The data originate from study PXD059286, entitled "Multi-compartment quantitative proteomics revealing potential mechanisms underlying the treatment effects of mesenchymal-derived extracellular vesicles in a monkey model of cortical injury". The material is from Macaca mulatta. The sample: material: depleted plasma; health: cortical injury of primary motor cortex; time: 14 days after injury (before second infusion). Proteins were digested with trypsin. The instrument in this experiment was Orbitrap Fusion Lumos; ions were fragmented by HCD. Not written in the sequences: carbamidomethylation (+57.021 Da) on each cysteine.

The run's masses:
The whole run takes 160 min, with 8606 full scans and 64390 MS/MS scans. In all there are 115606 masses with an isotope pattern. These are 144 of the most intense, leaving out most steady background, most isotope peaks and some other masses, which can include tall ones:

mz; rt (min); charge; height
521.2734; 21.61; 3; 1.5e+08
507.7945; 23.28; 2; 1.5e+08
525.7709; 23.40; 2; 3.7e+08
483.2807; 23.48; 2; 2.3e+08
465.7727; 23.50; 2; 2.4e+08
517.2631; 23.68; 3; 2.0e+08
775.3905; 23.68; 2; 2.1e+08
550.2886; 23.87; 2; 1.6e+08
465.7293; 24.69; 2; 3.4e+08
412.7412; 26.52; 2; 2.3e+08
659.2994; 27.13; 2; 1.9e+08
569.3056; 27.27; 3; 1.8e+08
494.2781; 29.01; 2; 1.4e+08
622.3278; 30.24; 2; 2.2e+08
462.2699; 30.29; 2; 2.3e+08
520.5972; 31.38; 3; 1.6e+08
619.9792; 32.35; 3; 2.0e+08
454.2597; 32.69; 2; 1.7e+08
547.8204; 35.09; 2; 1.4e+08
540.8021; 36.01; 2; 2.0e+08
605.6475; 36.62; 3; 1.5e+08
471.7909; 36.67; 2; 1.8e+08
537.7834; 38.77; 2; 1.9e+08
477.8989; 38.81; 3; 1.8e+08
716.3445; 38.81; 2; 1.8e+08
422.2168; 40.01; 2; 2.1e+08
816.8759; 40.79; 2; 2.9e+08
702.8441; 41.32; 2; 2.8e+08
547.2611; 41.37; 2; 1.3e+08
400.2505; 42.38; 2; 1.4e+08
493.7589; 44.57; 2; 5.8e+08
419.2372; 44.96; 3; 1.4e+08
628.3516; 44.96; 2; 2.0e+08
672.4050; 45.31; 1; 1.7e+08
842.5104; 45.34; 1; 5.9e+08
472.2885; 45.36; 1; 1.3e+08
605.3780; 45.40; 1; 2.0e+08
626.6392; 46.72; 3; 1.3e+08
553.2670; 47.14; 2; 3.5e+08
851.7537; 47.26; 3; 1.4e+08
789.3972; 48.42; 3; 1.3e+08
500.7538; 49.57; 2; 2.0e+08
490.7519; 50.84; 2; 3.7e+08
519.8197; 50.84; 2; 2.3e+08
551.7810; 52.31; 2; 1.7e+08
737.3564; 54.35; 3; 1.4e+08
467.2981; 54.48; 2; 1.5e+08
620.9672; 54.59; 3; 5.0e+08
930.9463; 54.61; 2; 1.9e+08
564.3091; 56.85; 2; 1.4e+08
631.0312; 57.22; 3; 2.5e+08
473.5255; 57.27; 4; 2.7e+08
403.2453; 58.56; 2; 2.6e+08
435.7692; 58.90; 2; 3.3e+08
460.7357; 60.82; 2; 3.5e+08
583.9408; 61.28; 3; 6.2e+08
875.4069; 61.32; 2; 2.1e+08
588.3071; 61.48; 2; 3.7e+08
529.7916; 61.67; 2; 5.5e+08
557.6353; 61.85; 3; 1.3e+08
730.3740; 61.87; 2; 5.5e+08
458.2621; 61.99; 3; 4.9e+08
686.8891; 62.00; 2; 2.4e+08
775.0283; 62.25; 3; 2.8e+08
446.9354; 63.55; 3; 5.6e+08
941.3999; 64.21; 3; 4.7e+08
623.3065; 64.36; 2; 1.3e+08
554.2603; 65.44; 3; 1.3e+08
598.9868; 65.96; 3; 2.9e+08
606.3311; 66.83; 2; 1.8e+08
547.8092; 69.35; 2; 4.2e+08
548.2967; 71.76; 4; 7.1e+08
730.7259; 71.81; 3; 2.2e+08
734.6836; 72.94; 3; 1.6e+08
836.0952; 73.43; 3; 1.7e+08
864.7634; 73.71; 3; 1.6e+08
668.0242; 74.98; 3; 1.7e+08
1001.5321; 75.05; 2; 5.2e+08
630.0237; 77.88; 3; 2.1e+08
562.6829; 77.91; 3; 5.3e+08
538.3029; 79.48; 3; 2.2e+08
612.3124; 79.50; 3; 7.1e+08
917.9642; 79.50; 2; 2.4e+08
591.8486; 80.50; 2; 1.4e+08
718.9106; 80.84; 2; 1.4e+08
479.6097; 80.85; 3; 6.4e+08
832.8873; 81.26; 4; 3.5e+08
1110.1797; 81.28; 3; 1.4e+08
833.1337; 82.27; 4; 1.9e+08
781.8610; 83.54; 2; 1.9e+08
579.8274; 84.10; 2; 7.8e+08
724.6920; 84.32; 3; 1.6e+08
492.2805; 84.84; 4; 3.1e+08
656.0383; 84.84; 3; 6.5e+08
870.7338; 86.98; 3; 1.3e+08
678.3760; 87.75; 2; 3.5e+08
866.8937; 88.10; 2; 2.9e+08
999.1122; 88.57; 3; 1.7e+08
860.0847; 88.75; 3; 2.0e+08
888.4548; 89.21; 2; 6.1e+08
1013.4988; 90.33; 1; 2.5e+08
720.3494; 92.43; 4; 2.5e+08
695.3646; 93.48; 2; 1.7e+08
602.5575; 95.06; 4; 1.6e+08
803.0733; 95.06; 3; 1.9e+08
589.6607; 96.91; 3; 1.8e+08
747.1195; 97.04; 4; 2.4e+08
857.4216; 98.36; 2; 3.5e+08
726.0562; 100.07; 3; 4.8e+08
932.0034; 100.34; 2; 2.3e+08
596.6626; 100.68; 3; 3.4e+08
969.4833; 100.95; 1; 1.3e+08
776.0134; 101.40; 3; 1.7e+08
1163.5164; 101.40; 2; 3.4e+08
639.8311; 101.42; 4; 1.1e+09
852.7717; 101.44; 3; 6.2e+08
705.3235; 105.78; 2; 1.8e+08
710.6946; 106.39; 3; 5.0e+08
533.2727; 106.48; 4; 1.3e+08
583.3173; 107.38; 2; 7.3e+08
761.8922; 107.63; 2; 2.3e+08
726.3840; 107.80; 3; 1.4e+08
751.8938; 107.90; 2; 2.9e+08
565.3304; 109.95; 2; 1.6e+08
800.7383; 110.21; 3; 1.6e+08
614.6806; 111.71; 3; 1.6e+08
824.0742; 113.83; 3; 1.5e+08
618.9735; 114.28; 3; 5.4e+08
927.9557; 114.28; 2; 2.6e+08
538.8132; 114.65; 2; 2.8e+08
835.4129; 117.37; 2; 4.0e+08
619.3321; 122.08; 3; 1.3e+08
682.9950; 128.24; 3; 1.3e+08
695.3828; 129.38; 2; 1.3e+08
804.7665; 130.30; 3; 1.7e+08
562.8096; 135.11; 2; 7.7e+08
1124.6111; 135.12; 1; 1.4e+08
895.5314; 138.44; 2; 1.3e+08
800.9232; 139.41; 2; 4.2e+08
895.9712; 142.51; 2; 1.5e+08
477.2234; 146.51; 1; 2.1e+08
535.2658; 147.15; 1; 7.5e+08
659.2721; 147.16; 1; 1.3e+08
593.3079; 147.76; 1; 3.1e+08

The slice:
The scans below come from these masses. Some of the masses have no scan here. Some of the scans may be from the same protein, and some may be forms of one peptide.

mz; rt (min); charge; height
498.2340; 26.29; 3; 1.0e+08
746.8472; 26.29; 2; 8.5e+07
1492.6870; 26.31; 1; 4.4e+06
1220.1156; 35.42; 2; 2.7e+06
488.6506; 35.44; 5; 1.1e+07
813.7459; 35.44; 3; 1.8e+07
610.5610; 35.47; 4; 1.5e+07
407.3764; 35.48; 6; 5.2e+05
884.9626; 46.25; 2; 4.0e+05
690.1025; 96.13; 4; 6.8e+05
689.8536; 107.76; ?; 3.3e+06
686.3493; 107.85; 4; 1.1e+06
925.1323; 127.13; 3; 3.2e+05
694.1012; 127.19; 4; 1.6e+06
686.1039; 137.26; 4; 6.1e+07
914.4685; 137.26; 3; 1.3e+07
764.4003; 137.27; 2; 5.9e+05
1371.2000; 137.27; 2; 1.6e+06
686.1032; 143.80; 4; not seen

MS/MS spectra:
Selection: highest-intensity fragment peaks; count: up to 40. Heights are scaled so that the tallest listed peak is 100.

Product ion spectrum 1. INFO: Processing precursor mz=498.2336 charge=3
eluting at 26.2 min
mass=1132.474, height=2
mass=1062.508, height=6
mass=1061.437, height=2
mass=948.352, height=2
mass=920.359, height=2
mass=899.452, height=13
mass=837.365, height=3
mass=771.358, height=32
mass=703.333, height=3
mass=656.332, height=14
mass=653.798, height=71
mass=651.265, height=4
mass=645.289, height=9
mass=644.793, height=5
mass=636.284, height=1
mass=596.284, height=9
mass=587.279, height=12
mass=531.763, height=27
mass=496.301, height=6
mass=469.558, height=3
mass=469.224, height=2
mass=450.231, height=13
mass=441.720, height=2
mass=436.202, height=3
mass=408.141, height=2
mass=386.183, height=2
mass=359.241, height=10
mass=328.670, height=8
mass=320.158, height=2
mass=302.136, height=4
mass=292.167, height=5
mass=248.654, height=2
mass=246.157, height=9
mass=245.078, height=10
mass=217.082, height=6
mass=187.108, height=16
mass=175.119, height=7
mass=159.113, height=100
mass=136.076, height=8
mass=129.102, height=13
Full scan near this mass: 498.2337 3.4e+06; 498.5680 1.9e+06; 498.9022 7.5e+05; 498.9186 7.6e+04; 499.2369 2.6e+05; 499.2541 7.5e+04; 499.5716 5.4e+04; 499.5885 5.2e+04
Peak identities: y(1) 175.12, y(2) 246.16, y(3) 359.24, y(4) 496.30, y(4)^2 248.65, y(5) 656.33, y(5)^2 328.67, y(6) 771.36, y(6)^2 386.18, y(7) 899.45, y(7)^2 450.23, y(8) 1062.51, y(8)^2 531.76, y(9)^2 596.28, y(10)^2 653.80, y(10)^3 436.20, y(11)^2 703.33, y(11)^3 469.22, b(2) 187.11, b(3) 302.14, b(7) 837.37, y(5)-NH3^2 320.16, y(7)-NH3^2 441.72, y(9)-H2O^2 587.28, y(10)-H2O^2 644.79, y(10)-NH3^2 645.29, a(2) 159.11, internal DE-CO 217.08, internal DE 245.08, internal YK 292.17, internal DEY 408.14, imm(Y) 136.08, y(11)^3 13C 469.56
Candidate: SVDEYKDCHLAR (99%)

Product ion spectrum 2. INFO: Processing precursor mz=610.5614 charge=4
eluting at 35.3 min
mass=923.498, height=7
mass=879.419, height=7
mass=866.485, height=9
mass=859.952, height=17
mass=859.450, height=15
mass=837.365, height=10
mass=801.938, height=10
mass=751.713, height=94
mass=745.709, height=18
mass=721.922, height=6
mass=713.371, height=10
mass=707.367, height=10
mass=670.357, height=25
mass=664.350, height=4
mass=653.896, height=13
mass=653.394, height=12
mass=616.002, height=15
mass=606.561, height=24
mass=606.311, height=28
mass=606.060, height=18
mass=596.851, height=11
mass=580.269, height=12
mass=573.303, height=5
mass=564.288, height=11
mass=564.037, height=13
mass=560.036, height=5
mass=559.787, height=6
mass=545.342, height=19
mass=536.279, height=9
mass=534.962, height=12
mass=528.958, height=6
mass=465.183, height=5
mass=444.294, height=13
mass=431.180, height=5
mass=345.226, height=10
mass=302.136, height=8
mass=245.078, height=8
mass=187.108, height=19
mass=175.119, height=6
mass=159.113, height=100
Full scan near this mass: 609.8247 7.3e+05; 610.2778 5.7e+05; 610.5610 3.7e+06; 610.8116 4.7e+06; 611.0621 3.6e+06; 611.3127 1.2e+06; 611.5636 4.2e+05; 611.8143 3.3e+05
Against scan 1, this peptide measures about 946.54 Da heavier. Recurring here: scan 1's b(2), b(3), b(7) and y(1). Moved by the same mass, divided by the ion's charge: scan 1's y(4)^2 to 721.92 (y(13)^2 here), y(5)^2 to 801.94 (y(14)^2 here), y(6)^2 to 859.45 (y(15)^2 here), y(7)^2 to 923.50 (y(16)^2 here), y(10)^3 to 751.71 (y(19)^3 here).
Peak identities: y(1) 175.12, y(3) 345.23, y(4) 444.29, y(5) 545.34, y(8) 866.49, y(11)^2 596.85, y(12)^2 653.39, y(13)^2 721.92, y(14)^2 801.94, y(14)^3 534.96, y(15)^2 859.45, y(15)^3 573.30, y(16)^2 923.50, y(16)^3 616.00, y(17)^3 670.36, y(18)^3 713.37, y(19)^3 751.71, y(19)^4 564.04, b(2) 187.11, b(3) 302.14, b(4) 431.18, b(7) 837.37, b(15)^2 879.42, a(2) 159.11, precursor-H2O^4 606.06, precursor-NH3^4 606.31, internal DE 245.08, y(19)^4 13C 564.29, precursor-NH3^4 13C 606.56, y(12)^2 13C 653.90, y(15)^2 13C 859.95
Candidate: SVDEYKDCHLARVPSHTVVAR (99%)

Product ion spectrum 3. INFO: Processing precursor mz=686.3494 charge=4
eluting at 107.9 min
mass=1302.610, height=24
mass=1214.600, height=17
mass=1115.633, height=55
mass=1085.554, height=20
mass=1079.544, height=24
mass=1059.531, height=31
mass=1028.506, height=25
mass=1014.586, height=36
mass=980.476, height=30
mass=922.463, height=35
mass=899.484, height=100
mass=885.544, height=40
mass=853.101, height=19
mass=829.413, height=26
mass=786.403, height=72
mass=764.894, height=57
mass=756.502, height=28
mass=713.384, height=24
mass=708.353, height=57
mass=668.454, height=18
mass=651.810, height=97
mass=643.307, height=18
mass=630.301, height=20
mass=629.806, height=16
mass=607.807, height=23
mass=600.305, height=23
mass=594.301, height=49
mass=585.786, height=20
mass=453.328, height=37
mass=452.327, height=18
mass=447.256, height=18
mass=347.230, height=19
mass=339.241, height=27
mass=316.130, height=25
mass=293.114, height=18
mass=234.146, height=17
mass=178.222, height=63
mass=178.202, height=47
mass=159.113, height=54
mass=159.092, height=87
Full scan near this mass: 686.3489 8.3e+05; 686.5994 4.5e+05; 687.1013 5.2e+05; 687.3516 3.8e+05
Peak identities: y(4) 447.26, y(9) 1059.53, y(10)^2 594.30, y(11) 1302.61, y(11)^2 651.81, y(12)^2 708.35, y(13)^2 764.89, y(14)^2 829.41, y(15)^2 922.46, b(8) 786.40, b(9) 899.48, b(10) 1085.55, b(11) 1214.60, b(11)^2 607.81, y(6)-H2O 713.38, y(10)-NH3^2 585.79, a(2) 159.11, internal WE 316.13, imm(W) 159.09
Candidate: SVGGKEDLIWELLN(+0.98)QAQEHFGKDK (85%); else anything else (15%)

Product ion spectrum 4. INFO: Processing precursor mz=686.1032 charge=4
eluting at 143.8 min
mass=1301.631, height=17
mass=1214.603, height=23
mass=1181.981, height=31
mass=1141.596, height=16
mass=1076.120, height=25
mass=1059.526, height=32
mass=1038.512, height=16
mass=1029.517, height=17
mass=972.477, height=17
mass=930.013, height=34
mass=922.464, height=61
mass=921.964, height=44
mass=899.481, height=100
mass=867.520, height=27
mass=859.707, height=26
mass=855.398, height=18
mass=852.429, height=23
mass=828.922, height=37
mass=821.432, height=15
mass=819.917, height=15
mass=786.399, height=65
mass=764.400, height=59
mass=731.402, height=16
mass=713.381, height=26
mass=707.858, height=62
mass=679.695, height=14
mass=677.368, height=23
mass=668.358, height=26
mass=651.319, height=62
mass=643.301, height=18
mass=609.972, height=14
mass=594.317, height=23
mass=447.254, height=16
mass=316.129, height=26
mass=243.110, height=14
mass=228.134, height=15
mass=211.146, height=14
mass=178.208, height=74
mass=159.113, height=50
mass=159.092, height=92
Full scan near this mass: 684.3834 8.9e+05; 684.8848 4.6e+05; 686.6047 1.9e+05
Against scan 3, this peptide measures about 0.98 Da lighter. Shared peaks include scan 3's b(8), b(9), b(11), y(4) and y(9). Moved by the same mass, divided by the ion's charge: scan 3's y(11) to 1301.63, y(11)^2 to 651.32, y(12)^2 to 707.86, y(13)^2 to 764.40, y(14)^2 to 828.92.
Peak identities: y(4) 447.25, y(5) 594.32, y(9) 1059.53, y(11) 1301.63, y(11)^2 651.32, y(12)^2 707.86, y(13)^2 764.40, y(14)^2 828.92, y(15)^2 921.96, y(22)^3 852.43, b(8) 786.40, b(9) 899.48, b(11) 1214.60, y(6)-H2O 713.38, y(14)-H2O^2 819.92, a(2) 159.11, internal LN 228.13, internal NQ 243.11, internal WE 316.13, imm(W) 159.09, y(15)^2 13C 922.46
Candidate: SVGGKEDLIWELLNQAQEHFGKDK (90%)

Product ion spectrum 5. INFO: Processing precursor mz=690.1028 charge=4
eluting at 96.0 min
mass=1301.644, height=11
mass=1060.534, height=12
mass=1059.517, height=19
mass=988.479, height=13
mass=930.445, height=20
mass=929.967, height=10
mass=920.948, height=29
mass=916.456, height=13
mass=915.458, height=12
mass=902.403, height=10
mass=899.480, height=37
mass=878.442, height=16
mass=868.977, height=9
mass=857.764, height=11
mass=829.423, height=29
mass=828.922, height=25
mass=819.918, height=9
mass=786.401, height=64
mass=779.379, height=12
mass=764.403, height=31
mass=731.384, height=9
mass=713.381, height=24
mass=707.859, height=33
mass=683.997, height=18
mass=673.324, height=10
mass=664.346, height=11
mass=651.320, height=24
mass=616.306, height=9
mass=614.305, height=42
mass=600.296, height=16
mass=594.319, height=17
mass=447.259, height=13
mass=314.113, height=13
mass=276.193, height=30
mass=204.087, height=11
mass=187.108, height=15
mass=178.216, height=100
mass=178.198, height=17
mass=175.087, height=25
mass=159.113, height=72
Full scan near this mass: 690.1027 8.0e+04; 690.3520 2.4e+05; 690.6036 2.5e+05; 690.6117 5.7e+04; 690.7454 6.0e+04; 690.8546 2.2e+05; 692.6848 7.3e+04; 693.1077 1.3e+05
Against scan 4, the neutral mass is about 16.00 Da heavier. Recurring here: that scan's y(4), y(5), y(9), y(11), y(11)^2, y(12)^2, y(13)^2 and y(14)^2. Shifted by that mass, divided by the ion's charge: that scan's y(15)^2 to 929.97, y(22)^3 to 857.76.
Peak identities: y(4) 447.26, y(5) 594.32, y(6) 731.38, y(8) 988.48, y(9) 1059.52, y(11) 1301.64, y(11)^2 651.32, y(12)^2 707.86, y(13)^2 764.40, y(14)^2 828.92, y(15)^2 929.97, y(22)^3 857.76, b(2) 187.11, b(7) 673.32, b(8) 786.40, b(9) 899.48, y(6)-H2O 713.38, y(14)-H2O^2 819.92, y(15)-H2O^2 920.95, a(2) 159.11, y(14)^2 13C 829.42
Candidate: SVGGKEDLIW(+15.99)ELLNQAQEHFGKDK (90%)

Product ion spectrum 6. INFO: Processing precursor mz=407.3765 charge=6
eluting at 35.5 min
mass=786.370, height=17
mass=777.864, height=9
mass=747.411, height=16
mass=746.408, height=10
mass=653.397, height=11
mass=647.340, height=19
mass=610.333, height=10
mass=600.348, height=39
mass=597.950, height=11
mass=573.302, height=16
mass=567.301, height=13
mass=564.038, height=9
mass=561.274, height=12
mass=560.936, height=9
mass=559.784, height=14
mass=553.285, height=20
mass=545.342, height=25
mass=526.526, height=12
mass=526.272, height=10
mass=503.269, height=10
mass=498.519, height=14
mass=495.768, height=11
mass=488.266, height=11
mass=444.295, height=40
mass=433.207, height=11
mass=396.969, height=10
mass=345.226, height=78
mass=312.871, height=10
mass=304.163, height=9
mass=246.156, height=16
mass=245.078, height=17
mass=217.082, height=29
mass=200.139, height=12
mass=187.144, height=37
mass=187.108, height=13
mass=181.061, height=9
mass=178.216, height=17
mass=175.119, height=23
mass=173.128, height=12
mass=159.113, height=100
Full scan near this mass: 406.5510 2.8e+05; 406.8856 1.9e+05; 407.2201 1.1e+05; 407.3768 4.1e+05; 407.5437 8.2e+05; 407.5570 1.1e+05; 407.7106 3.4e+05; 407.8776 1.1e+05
The same neutral mass as scan 2, in a different charge state and at about the same time. Recurring here: that scan's b(2), y(1), y(3), y(4), y(5), y(12)^2 and y(15)^3.
Peak identities: y(1) 175.12, y(2) 246.16, y(3) 345.23, y(4) 444.30, y(5) 545.34, y(12)^2 653.40, y(15)^3 573.30, b(2) 187.11, a(2) 159.11, internal DE-CO 217.08, internal DE 245.08
Candidate: SVDEYKDCHLARVPSHTVVAR (90%)

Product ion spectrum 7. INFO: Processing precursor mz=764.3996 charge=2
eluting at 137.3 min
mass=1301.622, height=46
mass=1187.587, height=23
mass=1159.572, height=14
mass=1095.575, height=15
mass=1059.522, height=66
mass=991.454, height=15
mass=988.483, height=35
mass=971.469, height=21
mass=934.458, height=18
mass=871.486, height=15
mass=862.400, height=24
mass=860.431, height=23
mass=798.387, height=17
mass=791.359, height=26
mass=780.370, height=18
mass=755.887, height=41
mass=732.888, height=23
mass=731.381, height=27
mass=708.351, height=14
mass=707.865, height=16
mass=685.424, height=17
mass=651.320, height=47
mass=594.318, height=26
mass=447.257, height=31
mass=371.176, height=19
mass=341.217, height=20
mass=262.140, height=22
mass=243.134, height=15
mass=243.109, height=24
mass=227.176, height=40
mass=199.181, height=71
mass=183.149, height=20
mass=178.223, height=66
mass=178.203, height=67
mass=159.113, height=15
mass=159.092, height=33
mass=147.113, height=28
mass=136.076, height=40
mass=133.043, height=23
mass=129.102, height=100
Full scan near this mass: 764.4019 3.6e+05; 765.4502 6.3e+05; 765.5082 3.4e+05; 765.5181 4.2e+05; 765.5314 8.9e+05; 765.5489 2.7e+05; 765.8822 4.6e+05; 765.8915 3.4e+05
Relative to scan 4, the neutral mass is about 1213.60 Da lighter. Shared peaks include that scan's y(4), y(5), y(9), y(11), y(11)^2 and y(12)^2.
Peak identities: y(1) 147.11, y(2) 262.14, y(4) 447.26, y(5) 594.32, y(6) 731.38, y(7) 860.43, y(8) 988.48, y(9) 1059.52, y(10) 1187.59, y(11) 1301.62, y(11)^2 651.32, y(12)^2 707.87, b(2) 227.18, b(3) 341.22, b(8) 934.46, y(1)-H2O 129.10, y(8)-NH3 971.47, a(2) 199.18, precursor-NH3^2 755.89, internal NQ 243.11
Candidate: LLNQAQEHFGKDK (99%)

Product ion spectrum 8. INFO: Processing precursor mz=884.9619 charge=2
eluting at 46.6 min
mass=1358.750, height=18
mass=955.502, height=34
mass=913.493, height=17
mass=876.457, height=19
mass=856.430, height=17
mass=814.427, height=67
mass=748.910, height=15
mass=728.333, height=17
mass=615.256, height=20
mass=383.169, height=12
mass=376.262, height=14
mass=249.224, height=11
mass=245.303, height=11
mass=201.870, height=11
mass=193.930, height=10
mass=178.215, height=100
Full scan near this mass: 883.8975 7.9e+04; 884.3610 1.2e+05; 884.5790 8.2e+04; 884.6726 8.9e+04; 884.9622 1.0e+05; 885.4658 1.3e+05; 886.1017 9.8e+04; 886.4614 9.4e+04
Peak identities: y(7) 814.43, y(8) 913.49, y(12) 1358.75, b(6) 615.26, b(7) 728.33, b(8) 856.43, b(9) 955.50, precursor-NH3^2 876.46
Candidate: DSAHGFLKVPPRMDAK (90%)

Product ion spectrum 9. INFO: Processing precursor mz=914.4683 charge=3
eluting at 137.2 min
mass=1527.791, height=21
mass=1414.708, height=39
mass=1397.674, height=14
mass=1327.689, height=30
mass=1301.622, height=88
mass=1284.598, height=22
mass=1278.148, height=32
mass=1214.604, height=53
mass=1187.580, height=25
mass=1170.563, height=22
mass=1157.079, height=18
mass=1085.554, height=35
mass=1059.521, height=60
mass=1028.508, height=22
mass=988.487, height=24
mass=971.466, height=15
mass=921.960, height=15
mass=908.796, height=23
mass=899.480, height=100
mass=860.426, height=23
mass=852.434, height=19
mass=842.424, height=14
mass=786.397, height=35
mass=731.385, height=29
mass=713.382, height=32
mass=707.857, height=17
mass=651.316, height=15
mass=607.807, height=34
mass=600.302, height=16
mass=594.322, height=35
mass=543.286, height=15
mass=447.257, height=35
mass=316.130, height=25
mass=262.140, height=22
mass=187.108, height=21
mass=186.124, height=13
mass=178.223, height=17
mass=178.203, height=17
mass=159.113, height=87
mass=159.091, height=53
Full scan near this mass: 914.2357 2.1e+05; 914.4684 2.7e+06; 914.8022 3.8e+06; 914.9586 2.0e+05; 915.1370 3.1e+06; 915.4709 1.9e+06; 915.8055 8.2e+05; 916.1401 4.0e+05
Same neutral mass as scan 4, at another charge, but 7 min earlier. The peaks in common include that scan's y(4), y(5), y(9), y(11), y(11)^2, y(12)^2, y(15)^2 and y(22)^3.
Peak identities: y(2) 262.14, y(4) 447.26, y(5) 594.32, y(6) 731.39, y(7) 860.43, y(8) 988.49, y(9) 1059.52, y(10) 1187.58, y(11) 1301.62, y(11)^2 651.32, y(12) 1414.71, y(12)^2 707.86, y(13) 1527.79, y(15)^2 921.96, y(19)^2 1157.08, y(22)^2 1278.15, y(22)^3 852.43, b(2) 187.11, b(8) 786.40, b(9) 899.48, b(10) 1085.55, b(10)^2 543.29, b(11) 1214.60, b(11)^2 607.81, b(12) 1327.69, y(8)-NH3 971.47, y(10)-NH3 1170.56, y(11)-NH3 1284.60, y(12)-NH3 1397.67, a(2) 159.11, precursor-NH3^3 908.80, internal GK 186.12, internal WE 316.13, imm(W) 159.09
Candidate: SVGGKEDLIWELLNQAQEHFGKDK (99%)

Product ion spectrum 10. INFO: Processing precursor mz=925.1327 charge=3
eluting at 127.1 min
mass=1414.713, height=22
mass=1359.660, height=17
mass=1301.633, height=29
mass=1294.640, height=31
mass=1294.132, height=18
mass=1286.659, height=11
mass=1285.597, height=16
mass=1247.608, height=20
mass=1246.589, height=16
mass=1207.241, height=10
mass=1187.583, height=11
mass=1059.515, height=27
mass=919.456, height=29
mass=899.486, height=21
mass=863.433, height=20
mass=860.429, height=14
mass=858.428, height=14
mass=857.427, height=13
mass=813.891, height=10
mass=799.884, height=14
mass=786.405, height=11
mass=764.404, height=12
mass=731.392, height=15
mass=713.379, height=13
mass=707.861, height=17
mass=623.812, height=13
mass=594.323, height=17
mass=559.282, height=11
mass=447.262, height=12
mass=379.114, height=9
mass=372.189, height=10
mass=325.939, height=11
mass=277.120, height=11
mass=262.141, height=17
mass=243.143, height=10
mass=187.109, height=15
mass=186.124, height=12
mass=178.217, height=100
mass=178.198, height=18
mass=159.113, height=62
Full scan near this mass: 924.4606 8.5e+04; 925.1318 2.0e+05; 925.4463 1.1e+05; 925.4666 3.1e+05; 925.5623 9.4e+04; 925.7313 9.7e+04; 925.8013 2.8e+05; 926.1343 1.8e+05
Relative to scan 4, the neutral mass is about 31.99 Da heavier. Shared peaks include that scan's b(8), b(9), y(4), y(5), y(9), y(11), y(12)^2 and y(13)^2. Moved by the same mass: scan 4's b(11) to 1246.59.
Peak identities: y(2) 262.14, y(4) 447.26, y(5) 594.32, y(6) 731.39, y(7) 860.43, y(9) 1059.52, y(10) 1187.58, y(11) 1301.63, y(12) 1414.71, y(12)^2 707.86, y(13)^2 764.40, y(22)^2 1294.13, b(2) 187.11, b(8) 786.41, b(9) 899.49, b(10)^2 559.28, b(11) 1246.59, b(11)^2 623.81, b(12) 1359.66, y(6)-H2O 713.38, b(22)-H2O^2 1247.61, a(2) 159.11, precursor-NH3^3 919.46, internal GK 186.12, internal GGKE 372.19, y(22)^2 13C 1294.64
Candidate: SVGGKEDLIW(+31.99)ELLNQAQEHFGKDK (90%)

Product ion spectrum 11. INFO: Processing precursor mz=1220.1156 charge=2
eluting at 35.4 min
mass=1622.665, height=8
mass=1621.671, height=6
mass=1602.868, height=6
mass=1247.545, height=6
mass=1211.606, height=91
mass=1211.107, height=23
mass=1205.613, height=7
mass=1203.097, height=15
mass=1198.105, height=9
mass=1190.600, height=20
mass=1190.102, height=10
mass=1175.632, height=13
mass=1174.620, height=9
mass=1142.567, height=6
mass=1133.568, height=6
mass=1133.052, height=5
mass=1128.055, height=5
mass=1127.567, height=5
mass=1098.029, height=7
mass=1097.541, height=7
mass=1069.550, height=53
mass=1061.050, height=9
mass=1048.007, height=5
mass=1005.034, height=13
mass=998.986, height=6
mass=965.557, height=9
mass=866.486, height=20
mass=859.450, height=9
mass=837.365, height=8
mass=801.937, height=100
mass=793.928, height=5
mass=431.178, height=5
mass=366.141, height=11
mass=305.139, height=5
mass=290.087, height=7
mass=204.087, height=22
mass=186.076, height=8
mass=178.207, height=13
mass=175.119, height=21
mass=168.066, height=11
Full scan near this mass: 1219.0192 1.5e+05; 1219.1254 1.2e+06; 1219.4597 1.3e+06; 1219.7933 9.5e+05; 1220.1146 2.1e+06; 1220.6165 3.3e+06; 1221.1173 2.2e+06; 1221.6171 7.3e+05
The same neutral mass as scan 2, at another charge and at about the same time. Shared peaks include scan 2's b(4), b(7), y(1), y(8), y(14)^2 and y(15)^2.
Peak identities: y(1) 175.12, y(8) 866.49, y(9) 965.56, y(14) 1602.87, y(14)^2 801.94, y(15)^2 859.45, y(17)^2 1005.03, y(18)^2 1069.55, b(4) 431.18, b(7) 837.37, b(10) 1247.55, b(18)^2 1048.01, b(19)^2 1097.54, b(20)^2 1133.05, precursor-H2O^2 1211.11, precursor-NH3^2 1211.61
Candidate: SVDEYKDCHLARVPSHTVVAR (99%)

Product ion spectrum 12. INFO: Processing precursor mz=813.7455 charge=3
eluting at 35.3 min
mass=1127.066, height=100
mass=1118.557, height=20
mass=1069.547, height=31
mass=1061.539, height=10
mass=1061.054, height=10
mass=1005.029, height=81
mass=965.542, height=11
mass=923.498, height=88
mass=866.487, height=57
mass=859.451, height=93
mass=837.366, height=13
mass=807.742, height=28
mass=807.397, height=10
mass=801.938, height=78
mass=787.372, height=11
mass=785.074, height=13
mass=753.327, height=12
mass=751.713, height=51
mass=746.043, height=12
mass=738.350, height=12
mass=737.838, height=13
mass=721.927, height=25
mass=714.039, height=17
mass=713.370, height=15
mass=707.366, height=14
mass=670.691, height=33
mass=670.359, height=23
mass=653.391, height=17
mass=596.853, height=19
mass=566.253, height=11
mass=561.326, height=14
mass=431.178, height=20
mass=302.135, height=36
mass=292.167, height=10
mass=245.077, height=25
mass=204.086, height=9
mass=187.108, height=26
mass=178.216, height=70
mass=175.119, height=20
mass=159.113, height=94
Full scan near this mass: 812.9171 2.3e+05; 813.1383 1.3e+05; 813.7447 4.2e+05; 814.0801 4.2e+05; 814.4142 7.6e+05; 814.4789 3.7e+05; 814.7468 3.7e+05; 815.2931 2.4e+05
The same neutral mass as scan 6, in a different charge state and at about the same time. The peaks in common include scan 6's b(2), y(1) and y(12)^2.
Peak identities: y(1) 175.12, y(8) 866.49, y(9) 965.54, y(10)^2 561.33, y(11)^2 596.85, y(12)^2 653.39, y(13)^2 721.93, y(14)^2 801.94, y(15)^2 859.45, y(16)^2 923.50, y(17)^2 1005.03, y(18)^2 1069.55, y(18)^3 713.37, y(19)^2 1127.07, y(19)^3 751.71, b(2) 187.11, b(3) 302.14, b(4) 431.18, b(7) 837.37, b(12)^2 737.84, b(13)^2 787.37, y(19)-NH3^2 1118.56, a(2) 159.11, precursor-H2O^3 807.74, internal DE 245.08, internal YK 292.17
Candidate: SVDEYKDCHLARVPSHTVVAR (99%)

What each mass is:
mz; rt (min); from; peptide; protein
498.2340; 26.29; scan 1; SVDEYKDCHLAR; Serotransferrin (A0A5K1UJL3)
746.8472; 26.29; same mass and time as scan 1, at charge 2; SVDEYKDCHLAR; Serotransferrin (A0A5K1UJL3)
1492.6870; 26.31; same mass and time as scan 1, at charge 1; SVDEYKDCHLAR; Serotransferrin (A0A5K1UJL3)
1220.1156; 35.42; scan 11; SVDEYKDCHLARVPSHTVVAR; Serotransferrin (A0A5K1UJL3)
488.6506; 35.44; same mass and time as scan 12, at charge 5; SVDEYKDCHLARVPSHTVVAR; Serotransferrin (A0A5K1UJL3)
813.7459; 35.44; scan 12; SVDEYKDCHLARVPSHTVVAR; Serotransferrin (A0A5K1UJL3)
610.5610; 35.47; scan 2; SVDEYKDCHLARVPSHTVVAR; Serotransferrin (A0A5K1UJL3)
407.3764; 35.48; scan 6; SVDEYKDCHLARVPSHTVVAR; Serotransferrin (A0A5K1UJL3)
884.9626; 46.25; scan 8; DSAHGFLKVPPRMDAK; Serotransferrin (A0A5K1UJL3)
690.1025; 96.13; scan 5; SVGGKEDLIW(+15.99)ELLNQAQEHFGKDK; Serotransferrin (A0A5K1UJL3)
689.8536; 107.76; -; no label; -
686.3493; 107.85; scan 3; SVGGKEDLIWELLN(+0.98)QAQEHFGKDK; Serotransferrin (A0A5K1UJL3)
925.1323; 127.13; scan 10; SVGGKEDLIW(+31.99)ELLNQAQEHFGKDK; Serotransferrin (A0A5K1UJL3)
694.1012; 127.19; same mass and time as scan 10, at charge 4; SVGGKEDLIW(+31.99)ELLNQAQEHFGKDK; Serotransferrin (A0A5K1UJL3)
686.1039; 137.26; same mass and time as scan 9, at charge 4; SVGGKEDLIWELLNQAQEHFGKDK; Serotransferrin (A0A5K1UJL3)
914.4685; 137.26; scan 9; SVGGKEDLIWELLNQAQEHFGKDK; Serotransferrin (A0A5K1UJL3)
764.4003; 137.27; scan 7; LLNQAQEHFGKDK; Serotransferrin (A0A5K1UJL3)
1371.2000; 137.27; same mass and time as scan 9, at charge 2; SVGGKEDLIWELLNQAQEHFGKDK; Serotransferrin (A0A5K1UJL3)
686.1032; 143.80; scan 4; SVGGKEDLIWELLNQAQEHFGKDK; Serotransferrin (A0A5K1UJL3)

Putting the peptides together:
- Scans 1, 2, 3, 4, 5, 6, 7, 8, 9, 10, 11 and 12: 5 peptides of Serotransferrin (TF, A0A5K1UJL3). These scans cover residues 253-297 and 316-331 of its 698 residues.